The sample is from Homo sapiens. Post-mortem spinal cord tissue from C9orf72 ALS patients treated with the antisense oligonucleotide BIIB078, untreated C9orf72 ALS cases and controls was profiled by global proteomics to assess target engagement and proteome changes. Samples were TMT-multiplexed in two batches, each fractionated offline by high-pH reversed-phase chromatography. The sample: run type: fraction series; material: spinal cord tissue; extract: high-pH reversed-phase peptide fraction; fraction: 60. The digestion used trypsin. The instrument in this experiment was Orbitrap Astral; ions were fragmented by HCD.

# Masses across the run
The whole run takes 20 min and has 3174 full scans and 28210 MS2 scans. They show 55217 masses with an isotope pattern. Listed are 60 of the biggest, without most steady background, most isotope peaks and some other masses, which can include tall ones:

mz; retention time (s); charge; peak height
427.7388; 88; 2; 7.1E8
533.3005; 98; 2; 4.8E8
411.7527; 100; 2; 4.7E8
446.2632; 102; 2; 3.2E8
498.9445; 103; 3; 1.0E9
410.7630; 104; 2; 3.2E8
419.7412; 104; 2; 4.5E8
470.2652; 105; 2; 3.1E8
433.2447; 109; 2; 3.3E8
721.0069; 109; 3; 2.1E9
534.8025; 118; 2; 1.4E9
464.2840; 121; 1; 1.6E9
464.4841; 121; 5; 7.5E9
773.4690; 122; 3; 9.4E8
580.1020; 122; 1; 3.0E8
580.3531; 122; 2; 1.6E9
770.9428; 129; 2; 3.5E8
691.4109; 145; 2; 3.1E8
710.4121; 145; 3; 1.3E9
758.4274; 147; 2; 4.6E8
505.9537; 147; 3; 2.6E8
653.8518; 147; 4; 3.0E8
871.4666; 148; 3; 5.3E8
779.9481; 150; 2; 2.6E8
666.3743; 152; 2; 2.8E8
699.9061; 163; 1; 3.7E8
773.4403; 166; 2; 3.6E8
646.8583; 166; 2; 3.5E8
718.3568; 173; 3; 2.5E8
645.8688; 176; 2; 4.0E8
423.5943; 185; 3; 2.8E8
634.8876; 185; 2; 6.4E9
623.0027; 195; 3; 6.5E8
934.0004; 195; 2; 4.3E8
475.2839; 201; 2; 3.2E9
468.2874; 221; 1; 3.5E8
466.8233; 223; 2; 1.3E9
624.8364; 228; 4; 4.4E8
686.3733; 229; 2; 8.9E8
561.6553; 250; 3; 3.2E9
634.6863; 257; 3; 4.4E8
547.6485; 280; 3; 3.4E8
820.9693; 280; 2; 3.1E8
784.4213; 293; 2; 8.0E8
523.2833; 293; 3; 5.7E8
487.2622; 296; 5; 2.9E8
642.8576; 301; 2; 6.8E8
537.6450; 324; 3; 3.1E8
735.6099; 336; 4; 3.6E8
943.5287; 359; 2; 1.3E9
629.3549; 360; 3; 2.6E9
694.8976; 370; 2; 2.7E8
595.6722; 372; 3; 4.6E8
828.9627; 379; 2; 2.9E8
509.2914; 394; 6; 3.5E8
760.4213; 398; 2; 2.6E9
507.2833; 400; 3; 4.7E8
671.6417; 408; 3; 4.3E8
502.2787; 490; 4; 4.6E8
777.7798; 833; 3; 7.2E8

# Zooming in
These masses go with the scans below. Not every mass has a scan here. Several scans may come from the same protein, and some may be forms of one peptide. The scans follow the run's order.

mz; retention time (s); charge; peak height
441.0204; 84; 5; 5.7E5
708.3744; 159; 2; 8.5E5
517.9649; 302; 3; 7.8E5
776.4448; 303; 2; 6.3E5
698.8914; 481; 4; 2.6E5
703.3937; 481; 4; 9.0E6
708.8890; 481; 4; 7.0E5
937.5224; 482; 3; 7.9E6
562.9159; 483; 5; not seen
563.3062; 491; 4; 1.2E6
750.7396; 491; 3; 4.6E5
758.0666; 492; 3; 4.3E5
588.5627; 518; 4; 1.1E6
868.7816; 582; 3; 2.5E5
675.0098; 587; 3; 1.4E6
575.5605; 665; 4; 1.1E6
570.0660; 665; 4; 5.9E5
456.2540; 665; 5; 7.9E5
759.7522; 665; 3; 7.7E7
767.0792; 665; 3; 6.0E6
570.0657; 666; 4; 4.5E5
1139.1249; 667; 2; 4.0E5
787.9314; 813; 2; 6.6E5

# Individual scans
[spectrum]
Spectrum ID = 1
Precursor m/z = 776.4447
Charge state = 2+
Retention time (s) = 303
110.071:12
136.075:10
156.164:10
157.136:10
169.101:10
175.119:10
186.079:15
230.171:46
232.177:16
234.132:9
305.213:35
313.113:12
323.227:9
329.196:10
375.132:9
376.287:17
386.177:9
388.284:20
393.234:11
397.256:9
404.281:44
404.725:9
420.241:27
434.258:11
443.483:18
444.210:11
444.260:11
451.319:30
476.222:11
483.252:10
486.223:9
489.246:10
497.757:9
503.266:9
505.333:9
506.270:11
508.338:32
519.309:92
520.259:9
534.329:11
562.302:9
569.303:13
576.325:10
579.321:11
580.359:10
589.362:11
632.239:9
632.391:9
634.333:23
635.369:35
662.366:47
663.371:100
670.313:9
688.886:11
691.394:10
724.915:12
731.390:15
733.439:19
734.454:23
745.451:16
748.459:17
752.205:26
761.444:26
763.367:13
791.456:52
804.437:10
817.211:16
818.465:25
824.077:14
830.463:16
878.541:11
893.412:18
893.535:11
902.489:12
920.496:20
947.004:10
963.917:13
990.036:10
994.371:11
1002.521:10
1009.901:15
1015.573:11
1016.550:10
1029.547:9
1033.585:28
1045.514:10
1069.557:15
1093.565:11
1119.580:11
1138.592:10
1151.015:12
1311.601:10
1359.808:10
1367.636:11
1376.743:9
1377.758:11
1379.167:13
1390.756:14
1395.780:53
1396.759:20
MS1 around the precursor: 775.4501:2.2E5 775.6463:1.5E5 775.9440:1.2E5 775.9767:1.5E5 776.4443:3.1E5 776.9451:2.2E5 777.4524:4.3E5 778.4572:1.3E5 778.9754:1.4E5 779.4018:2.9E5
What each peak is: y1+ = 451.319, y2+ = 508.338, y5+ = 791.456, y6+ = 920.496, y7+ = 1033.585, b1+ = 404.281, b2+ = 519.309, b3+ = 632.391, b4+ = 761.444, b5+ = 818.465, y6-H2O+ = 902.489, y7-H2O+ = 1015.573, y7-NH3+ = 1016.550, a1+ = 376.287, a4+ = 733.439, tag ion = 305.213
Assignment: [TMTpro]-VDIEGPEGK[TMTpro] (confidence 99%)
From: Neuroblast differentiation-associated protein AHNAK (AHNAK, Q09666)

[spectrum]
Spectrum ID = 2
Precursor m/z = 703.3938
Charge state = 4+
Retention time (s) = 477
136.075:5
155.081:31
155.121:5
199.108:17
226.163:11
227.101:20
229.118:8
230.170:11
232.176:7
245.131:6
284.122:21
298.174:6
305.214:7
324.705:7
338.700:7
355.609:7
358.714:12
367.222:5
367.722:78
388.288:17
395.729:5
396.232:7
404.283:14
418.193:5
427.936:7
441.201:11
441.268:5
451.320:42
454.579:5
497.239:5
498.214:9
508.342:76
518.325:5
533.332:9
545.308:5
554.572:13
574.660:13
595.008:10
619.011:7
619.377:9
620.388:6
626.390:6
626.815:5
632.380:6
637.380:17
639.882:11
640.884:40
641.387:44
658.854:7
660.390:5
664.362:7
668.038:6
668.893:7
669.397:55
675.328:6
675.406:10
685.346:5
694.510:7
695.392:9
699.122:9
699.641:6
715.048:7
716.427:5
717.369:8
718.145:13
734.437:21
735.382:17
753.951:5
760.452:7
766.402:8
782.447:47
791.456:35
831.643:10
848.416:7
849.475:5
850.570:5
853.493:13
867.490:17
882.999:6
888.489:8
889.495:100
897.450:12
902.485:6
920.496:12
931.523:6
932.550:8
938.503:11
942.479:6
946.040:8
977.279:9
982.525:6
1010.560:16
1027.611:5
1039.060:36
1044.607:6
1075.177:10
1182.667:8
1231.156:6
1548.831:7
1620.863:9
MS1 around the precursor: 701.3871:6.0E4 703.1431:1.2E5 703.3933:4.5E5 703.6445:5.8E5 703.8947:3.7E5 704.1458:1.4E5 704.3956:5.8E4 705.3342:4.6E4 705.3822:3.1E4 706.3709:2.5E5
Compared with scan 1, the neutral mass is about 1258.67 Da heavier. Shared peaks include that scan's b1+, y1+, y2+, y5+ and y6+.
What each peak is: y1+ = 451.320, y1++ = 226.163, y2+ = 508.342, y3+ = 637.380, y4+ = 734.437, y4++ = 367.722, y5+ = 791.456, y5++ = 396.232, y6+ = 920.496, b1+ = 404.283, b4+ = 735.382, b6++ = 640.884, b7++ = 669.397, b9++ = 782.447, b11++ = 889.495, b12++ = 946.040, b13++ = 1010.560, b14++ = 1039.060, y3-H2O+ = 619.377, y4-H2O+ = 716.427, y4-H2O++ = 358.714, y6-H2O+ = 902.485, b4-H2O+ = 717.369, b6-NH3++ = 632.380, b7-H2O++ = 660.390, internal-GP = 155.081, internal-PE-CO = 199.108, internal-PE = 227.101, internal-DL = 229.118, internal-GPE = 284.122, internal-PEVD = 441.201, tag ion = 305.214, b6++ isotope = 641.387
Assignment: [TMTpro]-VESDLK[TMTpro]GPEVDIEGPEGK[TMTpro] (confidence 99%)
From: Neuroblast differentiation-associated protein AHNAK (AHNAK, Q09666)

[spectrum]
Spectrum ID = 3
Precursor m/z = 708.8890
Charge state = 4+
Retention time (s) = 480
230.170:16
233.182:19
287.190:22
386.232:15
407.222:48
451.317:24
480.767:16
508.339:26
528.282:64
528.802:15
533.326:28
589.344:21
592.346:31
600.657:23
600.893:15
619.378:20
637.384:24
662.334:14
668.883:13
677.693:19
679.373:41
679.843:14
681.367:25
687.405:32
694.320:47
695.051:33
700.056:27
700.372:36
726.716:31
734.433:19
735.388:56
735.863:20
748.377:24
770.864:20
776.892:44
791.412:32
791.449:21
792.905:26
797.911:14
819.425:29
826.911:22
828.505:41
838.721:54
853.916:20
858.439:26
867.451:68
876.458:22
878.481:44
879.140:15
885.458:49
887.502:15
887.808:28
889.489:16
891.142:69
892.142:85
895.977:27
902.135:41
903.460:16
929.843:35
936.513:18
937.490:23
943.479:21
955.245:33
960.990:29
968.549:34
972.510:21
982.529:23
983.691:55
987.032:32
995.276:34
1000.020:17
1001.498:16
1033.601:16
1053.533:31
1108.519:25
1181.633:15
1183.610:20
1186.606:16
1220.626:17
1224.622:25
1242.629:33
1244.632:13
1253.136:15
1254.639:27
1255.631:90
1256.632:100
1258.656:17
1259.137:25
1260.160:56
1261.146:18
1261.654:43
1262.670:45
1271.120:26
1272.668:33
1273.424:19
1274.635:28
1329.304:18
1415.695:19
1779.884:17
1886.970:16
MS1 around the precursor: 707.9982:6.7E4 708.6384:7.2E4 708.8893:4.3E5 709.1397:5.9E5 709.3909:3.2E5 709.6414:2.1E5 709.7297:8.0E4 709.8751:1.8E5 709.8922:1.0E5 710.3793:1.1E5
What each peak is: y1+ = 451.317, y2+ = 508.339, y3+ = 637.384, y4+ = 734.433, y5+ = 791.449, y7++ = 528.282, y11++ = 748.377, y12++ = 776.892, y14+++ = 700.056, b2+ = 533.326, b4+ = 735.388, b11++ = 889.489, y3-H2O+ = 619.378
Assignment: [TMTpro]-VESDLK[TMTpro]GPEVDIEGPEGK[TMTpro] with a sodium ion in place of a proton (+21.982 Da); the site is not settled (confidence 40%); other (confidence 60%)
From: Neuroblast differentiation-associated protein AHNAK (AHNAK, Q09666), if the peptide is right

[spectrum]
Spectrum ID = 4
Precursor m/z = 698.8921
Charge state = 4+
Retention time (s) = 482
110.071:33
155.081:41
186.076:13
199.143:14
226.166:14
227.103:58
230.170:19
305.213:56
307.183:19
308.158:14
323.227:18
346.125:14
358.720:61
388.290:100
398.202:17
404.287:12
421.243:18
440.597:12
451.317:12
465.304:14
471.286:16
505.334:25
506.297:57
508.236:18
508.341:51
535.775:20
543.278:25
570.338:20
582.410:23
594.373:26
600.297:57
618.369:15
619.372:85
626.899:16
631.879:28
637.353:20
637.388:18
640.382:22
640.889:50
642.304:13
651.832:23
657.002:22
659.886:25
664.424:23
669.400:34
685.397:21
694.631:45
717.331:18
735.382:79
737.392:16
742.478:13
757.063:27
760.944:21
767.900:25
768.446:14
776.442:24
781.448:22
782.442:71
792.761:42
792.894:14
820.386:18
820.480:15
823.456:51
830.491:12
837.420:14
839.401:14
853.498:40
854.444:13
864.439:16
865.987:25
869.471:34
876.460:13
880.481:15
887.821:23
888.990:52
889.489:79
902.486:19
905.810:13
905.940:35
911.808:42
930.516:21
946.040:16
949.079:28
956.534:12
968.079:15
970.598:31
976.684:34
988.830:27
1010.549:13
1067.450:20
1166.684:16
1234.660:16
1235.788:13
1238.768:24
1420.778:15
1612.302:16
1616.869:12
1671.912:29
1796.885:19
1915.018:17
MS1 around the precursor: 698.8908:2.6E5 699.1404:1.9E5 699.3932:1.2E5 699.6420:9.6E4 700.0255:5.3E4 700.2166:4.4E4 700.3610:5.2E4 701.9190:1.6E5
Against scan 2, the neutral mass is about 18.01 Da lighter. Shared peaks include that scan's b7++, b9++, b11++, b12++, b13++, y1+, y1++ and y2+. Moved by the same mass, divided by the ion's charge: scan 2's y3+ to 619.372, y4++ to 358.720, y6+ to 902.486.
What each peak is: y1+ = 451.317, y1++ = 226.166, y2+ = 508.341, y3+ = 619.372, y4++ = 358.720, y6+ = 902.486, b1+ = 404.287, b4+ = 735.382, b6++ = 640.889, b7++ = 669.400, b9++ = 782.442, b11++ = 889.489, b12++ = 946.040, b13++ = 1010.549, b6-H2O++ = 631.879, b10-NH3++ = 823.456, b11-H2O++ = 880.481, a2+ = 505.334, parent-NH3++++ = 694.631, tag ion = 305.213
Assignment: [TMTpro]-VESDLK[TMTpro]GPEVDIEGPE[Dehydrated]GK[TMTpro] (confidence 60%); [TMTpro]-VESDLK[TMTpro]GPEVDIE[Dehydrated]GPEGK[TMTpro] (confidence 20%); other (confidence 20%)
The peaks do not settle the modification site.
From: Neuroblast differentiation-associated protein AHNAK (AHNAK, Q09666)

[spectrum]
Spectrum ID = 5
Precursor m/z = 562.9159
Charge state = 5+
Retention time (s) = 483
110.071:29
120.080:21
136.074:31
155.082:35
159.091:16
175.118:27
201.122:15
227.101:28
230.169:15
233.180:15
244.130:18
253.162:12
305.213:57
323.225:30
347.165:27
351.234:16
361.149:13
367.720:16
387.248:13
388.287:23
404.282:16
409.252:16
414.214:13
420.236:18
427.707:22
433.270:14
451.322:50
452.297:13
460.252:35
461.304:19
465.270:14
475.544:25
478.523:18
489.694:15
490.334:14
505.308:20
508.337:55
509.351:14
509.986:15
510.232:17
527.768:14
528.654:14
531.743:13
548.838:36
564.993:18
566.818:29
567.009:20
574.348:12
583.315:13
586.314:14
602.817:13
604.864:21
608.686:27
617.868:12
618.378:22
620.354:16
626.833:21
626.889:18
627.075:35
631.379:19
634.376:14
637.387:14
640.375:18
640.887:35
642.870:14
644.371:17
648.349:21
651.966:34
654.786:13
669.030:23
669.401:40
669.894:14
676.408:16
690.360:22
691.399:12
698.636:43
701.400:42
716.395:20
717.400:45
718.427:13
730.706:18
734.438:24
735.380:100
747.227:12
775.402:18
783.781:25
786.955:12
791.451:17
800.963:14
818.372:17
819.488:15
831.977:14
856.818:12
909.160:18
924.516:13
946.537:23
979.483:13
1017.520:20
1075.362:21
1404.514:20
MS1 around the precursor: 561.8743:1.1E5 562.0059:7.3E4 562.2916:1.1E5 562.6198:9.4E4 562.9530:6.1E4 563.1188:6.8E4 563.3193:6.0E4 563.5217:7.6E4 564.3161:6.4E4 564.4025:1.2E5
The same neutral mass as scan 2, in a different charge state and at about the same time. The peaks in common include that scan's b6++, b7++, y1+, y2+, y3+, y4+, y4++ and y5+.
What each peak is: y1+ = 451.322, y2+ = 508.337, y3+ = 637.387, y4+ = 734.438, y4++ = 367.720, y5+ = 791.451, b1+ = 404.282, b3+ = 620.354, b4+ = 735.380, b6++ = 640.887, b7++ = 669.401, b10++ = 831.977, y4-NH3+ = 717.400, tag ion = 305.213
Assignment: [TMTpro]-VESDLK[TMTpro]GPEVDIEGPEGK[TMTpro] (confidence 99%)
From: Neuroblast differentiation-associated protein AHNAK (AHNAK, Q09666)

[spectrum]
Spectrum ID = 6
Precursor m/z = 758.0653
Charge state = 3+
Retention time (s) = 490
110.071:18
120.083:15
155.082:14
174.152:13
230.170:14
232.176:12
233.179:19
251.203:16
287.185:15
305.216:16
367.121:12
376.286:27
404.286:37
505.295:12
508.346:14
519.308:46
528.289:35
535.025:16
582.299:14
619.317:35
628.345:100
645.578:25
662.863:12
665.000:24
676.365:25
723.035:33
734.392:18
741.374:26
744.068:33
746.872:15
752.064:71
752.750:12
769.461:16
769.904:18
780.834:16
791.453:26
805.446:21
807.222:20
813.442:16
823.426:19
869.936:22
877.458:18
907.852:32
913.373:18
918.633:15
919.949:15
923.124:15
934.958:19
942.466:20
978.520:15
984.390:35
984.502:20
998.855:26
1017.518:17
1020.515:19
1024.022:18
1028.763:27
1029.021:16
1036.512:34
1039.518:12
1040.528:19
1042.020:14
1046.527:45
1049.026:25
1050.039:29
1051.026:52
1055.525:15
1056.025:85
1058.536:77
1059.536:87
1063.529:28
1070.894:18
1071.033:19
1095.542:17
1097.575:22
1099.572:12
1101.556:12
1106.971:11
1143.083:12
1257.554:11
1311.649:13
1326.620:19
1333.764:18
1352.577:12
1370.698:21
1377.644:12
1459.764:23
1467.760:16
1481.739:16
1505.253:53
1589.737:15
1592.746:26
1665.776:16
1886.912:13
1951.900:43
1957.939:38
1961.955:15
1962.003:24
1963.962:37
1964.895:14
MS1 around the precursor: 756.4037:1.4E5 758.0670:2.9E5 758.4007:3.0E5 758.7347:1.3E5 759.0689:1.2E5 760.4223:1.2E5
What each peak is: y2+ = 508.346, y5+ = 791.453, y6+ = 942.466, y7++ = 528.289, y9++ = 628.345, y10+ = 1370.698, y11+ = 1467.760, y12++ = 769.904, y14++ = 877.458, y15++ = 934.958, b1+ = 404.286, b2+ = 519.308, b4+ = 734.392, b5+ = 805.446, b7+ = 1017.518, b11+ = 1481.739, a1+ = 376.286, parent-H2O+++ = 752.064, tag ion = 305.216
Assignment: [TMTpro]-VDTNAPDLSLEGPEGK[TMTpro] with a sodium ion in place of a proton (+21.982 Da) (unlocalised) (confidence 90%)
From: Neuroblast differentiation-associated protein AHNAK (AHNAK, Q09666)

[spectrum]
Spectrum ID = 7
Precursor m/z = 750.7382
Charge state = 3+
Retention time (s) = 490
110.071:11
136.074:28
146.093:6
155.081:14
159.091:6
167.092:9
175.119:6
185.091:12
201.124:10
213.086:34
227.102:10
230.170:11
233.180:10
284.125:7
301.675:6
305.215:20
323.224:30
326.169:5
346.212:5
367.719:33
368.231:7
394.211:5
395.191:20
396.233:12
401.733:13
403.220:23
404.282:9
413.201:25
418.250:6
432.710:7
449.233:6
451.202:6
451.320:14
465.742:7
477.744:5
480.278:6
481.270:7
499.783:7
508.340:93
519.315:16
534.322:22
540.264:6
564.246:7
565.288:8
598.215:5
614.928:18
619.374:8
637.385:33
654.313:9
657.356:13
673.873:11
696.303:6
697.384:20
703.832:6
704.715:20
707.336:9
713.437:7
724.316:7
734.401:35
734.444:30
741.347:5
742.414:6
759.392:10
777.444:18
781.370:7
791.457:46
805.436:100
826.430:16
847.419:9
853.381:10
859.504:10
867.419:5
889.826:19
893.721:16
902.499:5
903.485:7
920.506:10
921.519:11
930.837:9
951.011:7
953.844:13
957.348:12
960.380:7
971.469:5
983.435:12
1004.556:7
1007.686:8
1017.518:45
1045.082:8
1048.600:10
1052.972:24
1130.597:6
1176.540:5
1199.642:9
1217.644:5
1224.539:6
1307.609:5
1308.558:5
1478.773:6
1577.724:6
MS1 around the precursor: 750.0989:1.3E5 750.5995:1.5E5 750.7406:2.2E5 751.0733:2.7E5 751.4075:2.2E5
Compared with scan 6, this peptide measures about 21.98 Da lighter. Shared peaks include that scan's b1+, b2+, b4+, b5+, b7+, y2+ and y5+. Moved by the same mass: that scan's y6+ to 920.506.
What each peak is: y1+ = 451.320, y2+ = 508.340, y3+ = 637.385, y4+ = 734.444, y4++ = 367.719, y5+ = 791.457, y5++ = 396.233, y6+ = 920.506, b1+ = 404.282, b2+ = 519.315, b4+ = 734.401, b5+ = 805.436, b6+ = 902.499, b7+ = 1017.518, b8+ = 1130.597, b9+ = 1217.644, y3-H2O+ = 619.374, y6-NH3+ = 903.485, b9-H2O+ = 1199.642, a5+ = 777.444, internal-APD = 284.125, internal-PDL = 326.169, internal-PDLS = 413.201, tag ion = 305.215
Assignment: [TMTpro]-VDTNAPDLSLEGPEGK[TMTpro] (confidence 99%)
From: Neuroblast differentiation-associated protein AHNAK (AHNAK, Q09666)

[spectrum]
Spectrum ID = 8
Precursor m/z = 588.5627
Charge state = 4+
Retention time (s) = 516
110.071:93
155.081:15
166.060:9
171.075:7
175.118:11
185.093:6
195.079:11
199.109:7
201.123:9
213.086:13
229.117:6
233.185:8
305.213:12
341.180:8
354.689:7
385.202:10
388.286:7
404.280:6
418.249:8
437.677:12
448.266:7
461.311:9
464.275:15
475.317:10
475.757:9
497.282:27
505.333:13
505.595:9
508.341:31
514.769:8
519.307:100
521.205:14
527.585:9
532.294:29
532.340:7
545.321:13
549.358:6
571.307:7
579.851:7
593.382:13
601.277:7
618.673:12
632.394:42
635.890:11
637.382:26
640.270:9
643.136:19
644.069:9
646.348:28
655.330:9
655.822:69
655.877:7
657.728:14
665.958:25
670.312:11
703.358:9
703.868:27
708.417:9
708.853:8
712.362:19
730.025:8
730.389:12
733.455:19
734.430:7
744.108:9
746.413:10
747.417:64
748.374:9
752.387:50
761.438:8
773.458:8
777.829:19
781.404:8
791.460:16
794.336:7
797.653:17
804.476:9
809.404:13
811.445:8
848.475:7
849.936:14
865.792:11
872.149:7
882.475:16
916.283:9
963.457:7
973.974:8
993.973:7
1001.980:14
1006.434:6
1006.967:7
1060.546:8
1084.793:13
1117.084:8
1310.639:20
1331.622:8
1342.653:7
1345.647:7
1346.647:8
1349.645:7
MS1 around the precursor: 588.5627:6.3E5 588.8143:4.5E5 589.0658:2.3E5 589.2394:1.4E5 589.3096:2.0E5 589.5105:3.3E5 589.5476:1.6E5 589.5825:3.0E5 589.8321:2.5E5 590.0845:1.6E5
What each peak is: y2+ = 508.341, y3+ = 637.382, y4+ = 734.430, y5+ = 791.460, y9++ = 646.348, y10++ = 703.868, y11++ = 752.387, b1+ = 404.280, b2+ = 519.307, b3+ = 632.394, b4+ = 747.417, b5+ = 848.475, b7+ = 1060.546, b9+ = 1310.639, b12++ = 809.404, immonium H = 110.071, tag ion = 305.213
Assignment: [TMTpro]-VDIDTPDIDIHGPEGK[TMTpro] + a sodium ion in place of a proton (+21.982 Da) (site open) (confidence 90%)
From: Neuroblast differentiation-associated protein AHNAK (AHNAK, Q09666)

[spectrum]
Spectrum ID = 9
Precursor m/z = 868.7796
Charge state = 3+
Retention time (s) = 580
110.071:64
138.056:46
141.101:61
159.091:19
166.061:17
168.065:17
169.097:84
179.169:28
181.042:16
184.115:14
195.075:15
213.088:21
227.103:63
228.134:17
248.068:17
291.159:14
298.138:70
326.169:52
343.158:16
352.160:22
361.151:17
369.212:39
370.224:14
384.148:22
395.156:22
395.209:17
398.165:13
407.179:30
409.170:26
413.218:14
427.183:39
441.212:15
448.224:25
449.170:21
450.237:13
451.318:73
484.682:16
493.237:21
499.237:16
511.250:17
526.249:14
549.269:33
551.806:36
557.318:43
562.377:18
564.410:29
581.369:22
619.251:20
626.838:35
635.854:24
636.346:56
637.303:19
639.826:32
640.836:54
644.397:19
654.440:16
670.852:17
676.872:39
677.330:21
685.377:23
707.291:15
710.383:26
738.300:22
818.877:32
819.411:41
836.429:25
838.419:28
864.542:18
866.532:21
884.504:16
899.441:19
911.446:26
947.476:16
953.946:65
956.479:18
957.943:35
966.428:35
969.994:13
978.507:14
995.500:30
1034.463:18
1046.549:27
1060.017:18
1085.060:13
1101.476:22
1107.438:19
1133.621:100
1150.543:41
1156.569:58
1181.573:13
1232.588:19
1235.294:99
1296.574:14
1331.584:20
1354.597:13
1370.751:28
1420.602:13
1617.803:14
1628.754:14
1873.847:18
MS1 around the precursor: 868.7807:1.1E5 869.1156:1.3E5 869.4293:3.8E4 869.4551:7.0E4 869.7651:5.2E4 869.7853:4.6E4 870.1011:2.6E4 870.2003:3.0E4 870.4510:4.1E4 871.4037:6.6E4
What each peak is: y1+ = 451.318, y2+ = 564.410, y7+ = 1133.621, y8++ = 635.854, y9++ = 685.377, b2+ = 169.097, b3+ = 298.138, b5+ = 511.250, y8-H2O++ = 626.838, y9-NH3++ = 676.872, b5-H2O+ = 493.237, a2+ = 141.101, internal-PEV = 326.169, internal-EVN = 343.158, internal-DVH = 352.160, internal-NAPD = 398.165, internal-PDVD = 427.183, internal-PDVDV = 526.249, immonium H = 110.071, immonium W = 159.091
Assignment: APEVNLNAPDVDVHGPDWNLK[TMTpro] (confidence 85%); other (confidence 15%)
From: Neuroblast differentiation-associated protein AHNAK (AHNAK, Q09666)

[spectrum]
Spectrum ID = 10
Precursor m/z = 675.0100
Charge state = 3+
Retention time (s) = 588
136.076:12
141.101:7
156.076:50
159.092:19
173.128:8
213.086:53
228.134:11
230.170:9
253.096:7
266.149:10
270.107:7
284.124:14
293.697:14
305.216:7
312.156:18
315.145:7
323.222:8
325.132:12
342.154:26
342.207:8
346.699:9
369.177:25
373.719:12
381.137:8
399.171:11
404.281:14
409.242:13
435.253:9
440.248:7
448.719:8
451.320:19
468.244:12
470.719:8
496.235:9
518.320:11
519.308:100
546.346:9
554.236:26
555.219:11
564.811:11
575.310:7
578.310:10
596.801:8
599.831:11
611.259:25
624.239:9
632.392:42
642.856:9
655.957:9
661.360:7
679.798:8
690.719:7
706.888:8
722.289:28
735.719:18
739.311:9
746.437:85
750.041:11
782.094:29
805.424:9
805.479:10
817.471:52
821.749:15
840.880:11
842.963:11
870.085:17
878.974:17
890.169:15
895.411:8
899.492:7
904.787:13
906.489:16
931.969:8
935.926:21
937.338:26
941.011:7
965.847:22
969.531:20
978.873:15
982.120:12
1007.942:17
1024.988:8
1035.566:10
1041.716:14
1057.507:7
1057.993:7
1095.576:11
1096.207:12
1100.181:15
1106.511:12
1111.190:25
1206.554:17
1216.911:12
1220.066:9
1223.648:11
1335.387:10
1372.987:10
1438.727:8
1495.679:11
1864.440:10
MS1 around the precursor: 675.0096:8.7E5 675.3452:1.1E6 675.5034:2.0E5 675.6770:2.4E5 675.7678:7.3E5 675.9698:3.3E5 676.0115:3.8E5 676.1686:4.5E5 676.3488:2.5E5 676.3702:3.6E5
What each peak is: y1+ = 156.076, y2+ = 342.154, y4+ = 554.236, y5+ = 611.259, y6+ = 739.311, y8+ = 895.411, y11+ = 1206.554, b1+ = 404.281, b2+ = 519.308, b3+ = 632.392, b4+ = 746.437, b5+ = 817.471, y6-NH3+ = 722.289, internal-GPD = 270.107, internal-APD = 284.124, internal-PDV = 312.156, internal-PDVG = 369.177, internal-PDVGV = 468.244, immonium W = 159.092, tag ion = 305.216
Assignment: [TMTpro]-VDINAPDVGVQGPDWH (confidence 99%)
From: Neuroblast differentiation-associated protein AHNAK (AHNAK, Q09666)

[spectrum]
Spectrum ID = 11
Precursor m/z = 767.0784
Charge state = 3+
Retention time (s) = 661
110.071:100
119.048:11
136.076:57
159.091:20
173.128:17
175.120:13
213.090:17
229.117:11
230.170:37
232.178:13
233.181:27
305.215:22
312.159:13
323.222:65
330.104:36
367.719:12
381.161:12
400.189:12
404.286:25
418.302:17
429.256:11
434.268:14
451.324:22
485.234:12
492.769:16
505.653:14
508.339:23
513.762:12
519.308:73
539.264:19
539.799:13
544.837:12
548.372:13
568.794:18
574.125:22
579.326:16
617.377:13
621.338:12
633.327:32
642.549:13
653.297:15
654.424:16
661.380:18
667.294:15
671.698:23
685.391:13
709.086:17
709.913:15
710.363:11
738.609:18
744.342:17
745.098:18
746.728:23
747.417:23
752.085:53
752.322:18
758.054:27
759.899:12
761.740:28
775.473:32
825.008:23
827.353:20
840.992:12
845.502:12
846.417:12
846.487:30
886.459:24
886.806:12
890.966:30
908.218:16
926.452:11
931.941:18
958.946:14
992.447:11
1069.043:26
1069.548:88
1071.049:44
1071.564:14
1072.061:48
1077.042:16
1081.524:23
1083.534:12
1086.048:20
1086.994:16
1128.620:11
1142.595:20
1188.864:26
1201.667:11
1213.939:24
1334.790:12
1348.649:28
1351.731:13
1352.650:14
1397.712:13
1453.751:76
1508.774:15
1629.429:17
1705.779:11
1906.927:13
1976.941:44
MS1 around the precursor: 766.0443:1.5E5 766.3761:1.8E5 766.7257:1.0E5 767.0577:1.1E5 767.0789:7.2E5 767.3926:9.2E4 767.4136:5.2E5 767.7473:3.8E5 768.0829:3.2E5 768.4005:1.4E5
What each peak is: y1+ = 451.324, y2+ = 508.339, y4++ = 367.719, y8+ = 1142.595, y9++ = 621.338, y11+ = 1453.751, y14++ = 890.966, b1+ = 404.286, b2+ = 519.308, b4+ = 747.417, b5+ = 846.487, b11+ = 1508.774, tag ion = 305.215
Assignment: [TMTpro]-VDVEVPDVSLEGPEGK[TMTpro], carrying a sodium ion in place of a proton (+21.982 Da) at an undetermined site (confidence 90%)
From: Neuroblast differentiation-associated protein AHNAK (AHNAK, Q09666)

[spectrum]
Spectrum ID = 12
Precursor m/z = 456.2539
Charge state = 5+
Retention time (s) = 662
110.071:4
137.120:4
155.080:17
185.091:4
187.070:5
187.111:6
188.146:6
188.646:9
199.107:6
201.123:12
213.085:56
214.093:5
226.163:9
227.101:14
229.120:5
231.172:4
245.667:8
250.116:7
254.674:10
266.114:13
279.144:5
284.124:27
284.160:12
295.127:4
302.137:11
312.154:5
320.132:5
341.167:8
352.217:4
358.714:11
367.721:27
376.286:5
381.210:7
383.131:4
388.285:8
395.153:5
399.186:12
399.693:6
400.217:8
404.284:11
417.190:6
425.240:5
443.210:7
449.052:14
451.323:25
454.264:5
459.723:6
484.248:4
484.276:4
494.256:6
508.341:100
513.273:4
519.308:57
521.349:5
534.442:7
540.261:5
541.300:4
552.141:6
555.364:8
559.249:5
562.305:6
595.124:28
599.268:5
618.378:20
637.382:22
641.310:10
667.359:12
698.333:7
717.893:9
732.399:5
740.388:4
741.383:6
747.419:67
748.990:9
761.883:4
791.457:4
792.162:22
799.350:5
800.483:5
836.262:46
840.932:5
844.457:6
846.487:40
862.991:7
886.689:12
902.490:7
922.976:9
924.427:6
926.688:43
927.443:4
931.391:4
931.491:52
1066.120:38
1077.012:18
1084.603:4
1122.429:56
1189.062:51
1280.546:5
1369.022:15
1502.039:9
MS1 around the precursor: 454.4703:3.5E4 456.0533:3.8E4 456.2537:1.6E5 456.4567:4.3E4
Against scan 11, the neutral mass is about 21.98 Da lighter. Recurring here: scan 11's b1+, b2+, b4+, b5+, y1+, y2+ and y4++.
What each peak is: y1+ = 451.323, y1++ = 226.163, y2+ = 508.341, y2++ = 254.674, y3+ = 637.382, y4++ = 367.721, y5+ = 791.457, b1+ = 404.284, b2+ = 519.308, b3+ = 618.378, b4+ = 747.419, b5+ = 846.487, y4-H2O++ = 358.714, y6-H2O+ = 902.490, a1+ = 376.286, internal-EGP-H2O = 266.114, internal-EGP = 284.124, internal-DVS = 302.137, internal-VPD = 312.154, internal-PDVS = 399.186, internal-VEVP = 425.240, internal-DVEV = 443.210, internal-PDVSLE = 641.310
Assignment: [TMTpro]-VDVEVPDVSLEGPEGK[TMTpro] (confidence 99%)
From: Neuroblast differentiation-associated protein AHNAK (AHNAK, Q09666)

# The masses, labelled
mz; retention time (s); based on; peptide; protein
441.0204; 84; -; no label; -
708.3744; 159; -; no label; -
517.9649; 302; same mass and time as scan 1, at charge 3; [TMTpro]-VDIEGPEGK[TMTpro]; AHNAK
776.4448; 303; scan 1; [TMTpro]-VDIEGPEGK[TMTpro]; AHNAK
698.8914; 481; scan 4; [TMTpro]-VESDLK[TMTpro]GPEVDIEGPE[Dehydrated]GK[TMTpro] (site uncertain); AHNAK
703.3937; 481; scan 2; [TMTpro]-VESDLK[TMTpro]GPEVDIEGPEGK[TMTpro]; AHNAK
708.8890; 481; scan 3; [TMTpro]-VESDLK[TMTpro]GPEVDIEGPEGK[TMTpro] with a sodium ion in place of a proton (+21.982 Da); the site is not settled (only a guess); AHNAK, if the peptide is right
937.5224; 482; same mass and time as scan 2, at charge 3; [TMTpro]-VESDLK[TMTpro]GPEVDIEGPEGK[TMTpro]; AHNAK
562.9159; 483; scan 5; [TMTpro]-VESDLK[TMTpro]GPEVDIEGPEGK[TMTpro]; AHNAK
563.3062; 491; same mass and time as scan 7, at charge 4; [TMTpro]-VDTNAPDLSLEGPEGK[TMTpro]; AHNAK
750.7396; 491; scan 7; [TMTpro]-VDTNAPDLSLEGPEGK[TMTpro]; AHNAK
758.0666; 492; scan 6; [TMTpro]-VDTNAPDLSLEGPEGK[TMTpro] with a sodium ion in place of a proton (+21.982 Da); the site is not settled; AHNAK
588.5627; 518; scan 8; [TMTpro]-VDIDTPDIDIHGPEGK[TMTpro] with a sodium ion in place of a proton (+21.982 Da) (unlocalised); AHNAK
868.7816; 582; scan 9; APEVNLNAPDVDVHGPDWNLK[TMTpro]; AHNAK
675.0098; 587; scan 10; [TMTpro]-VDINAPDVGVQGPDWH; AHNAK
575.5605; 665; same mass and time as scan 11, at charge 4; [TMTpro]-VDVEVPDVSLEGPEGK[TMTpro] plus a sodium ion in place of a proton (+21.982 Da), site not determined; AHNAK
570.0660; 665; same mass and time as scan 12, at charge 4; [TMTpro]-VDVEVPDVSLEGPEGK[TMTpro]; AHNAK
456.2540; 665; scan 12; [TMTpro]-VDVEVPDVSLEGPEGK[TMTpro]; AHNAK
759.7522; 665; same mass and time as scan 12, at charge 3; [TMTpro]-VDVEVPDVSLEGPEGK[TMTpro]; AHNAK
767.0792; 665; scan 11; [TMTpro]-VDVEVPDVSLEGPEGK[TMTpro], carrying a sodium ion in place of a proton (+21.982 Da) at an undetermined site; AHNAK
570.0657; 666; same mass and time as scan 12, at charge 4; [TMTpro]-VDVEVPDVSLEGPEGK[TMTpro]; AHNAK
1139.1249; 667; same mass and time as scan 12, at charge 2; [TMTpro]-VDVEVPDVSLEGPEGK[TMTpro]; AHNAK
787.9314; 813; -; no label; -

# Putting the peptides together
- Scans 1, 2, 4, 5, 6, 7, 8, 9, 10, 11 and 12: 7 peptides of Neuroblast differentiation-associated protein AHNAK (AHNAK, Q09666). These scans cover residues 1034-1049, 1290-1305, 2620-2635, 3453-3473, 4096-4111 and 4484-4501 of its 5890 residues. Scan 3 may belong here too.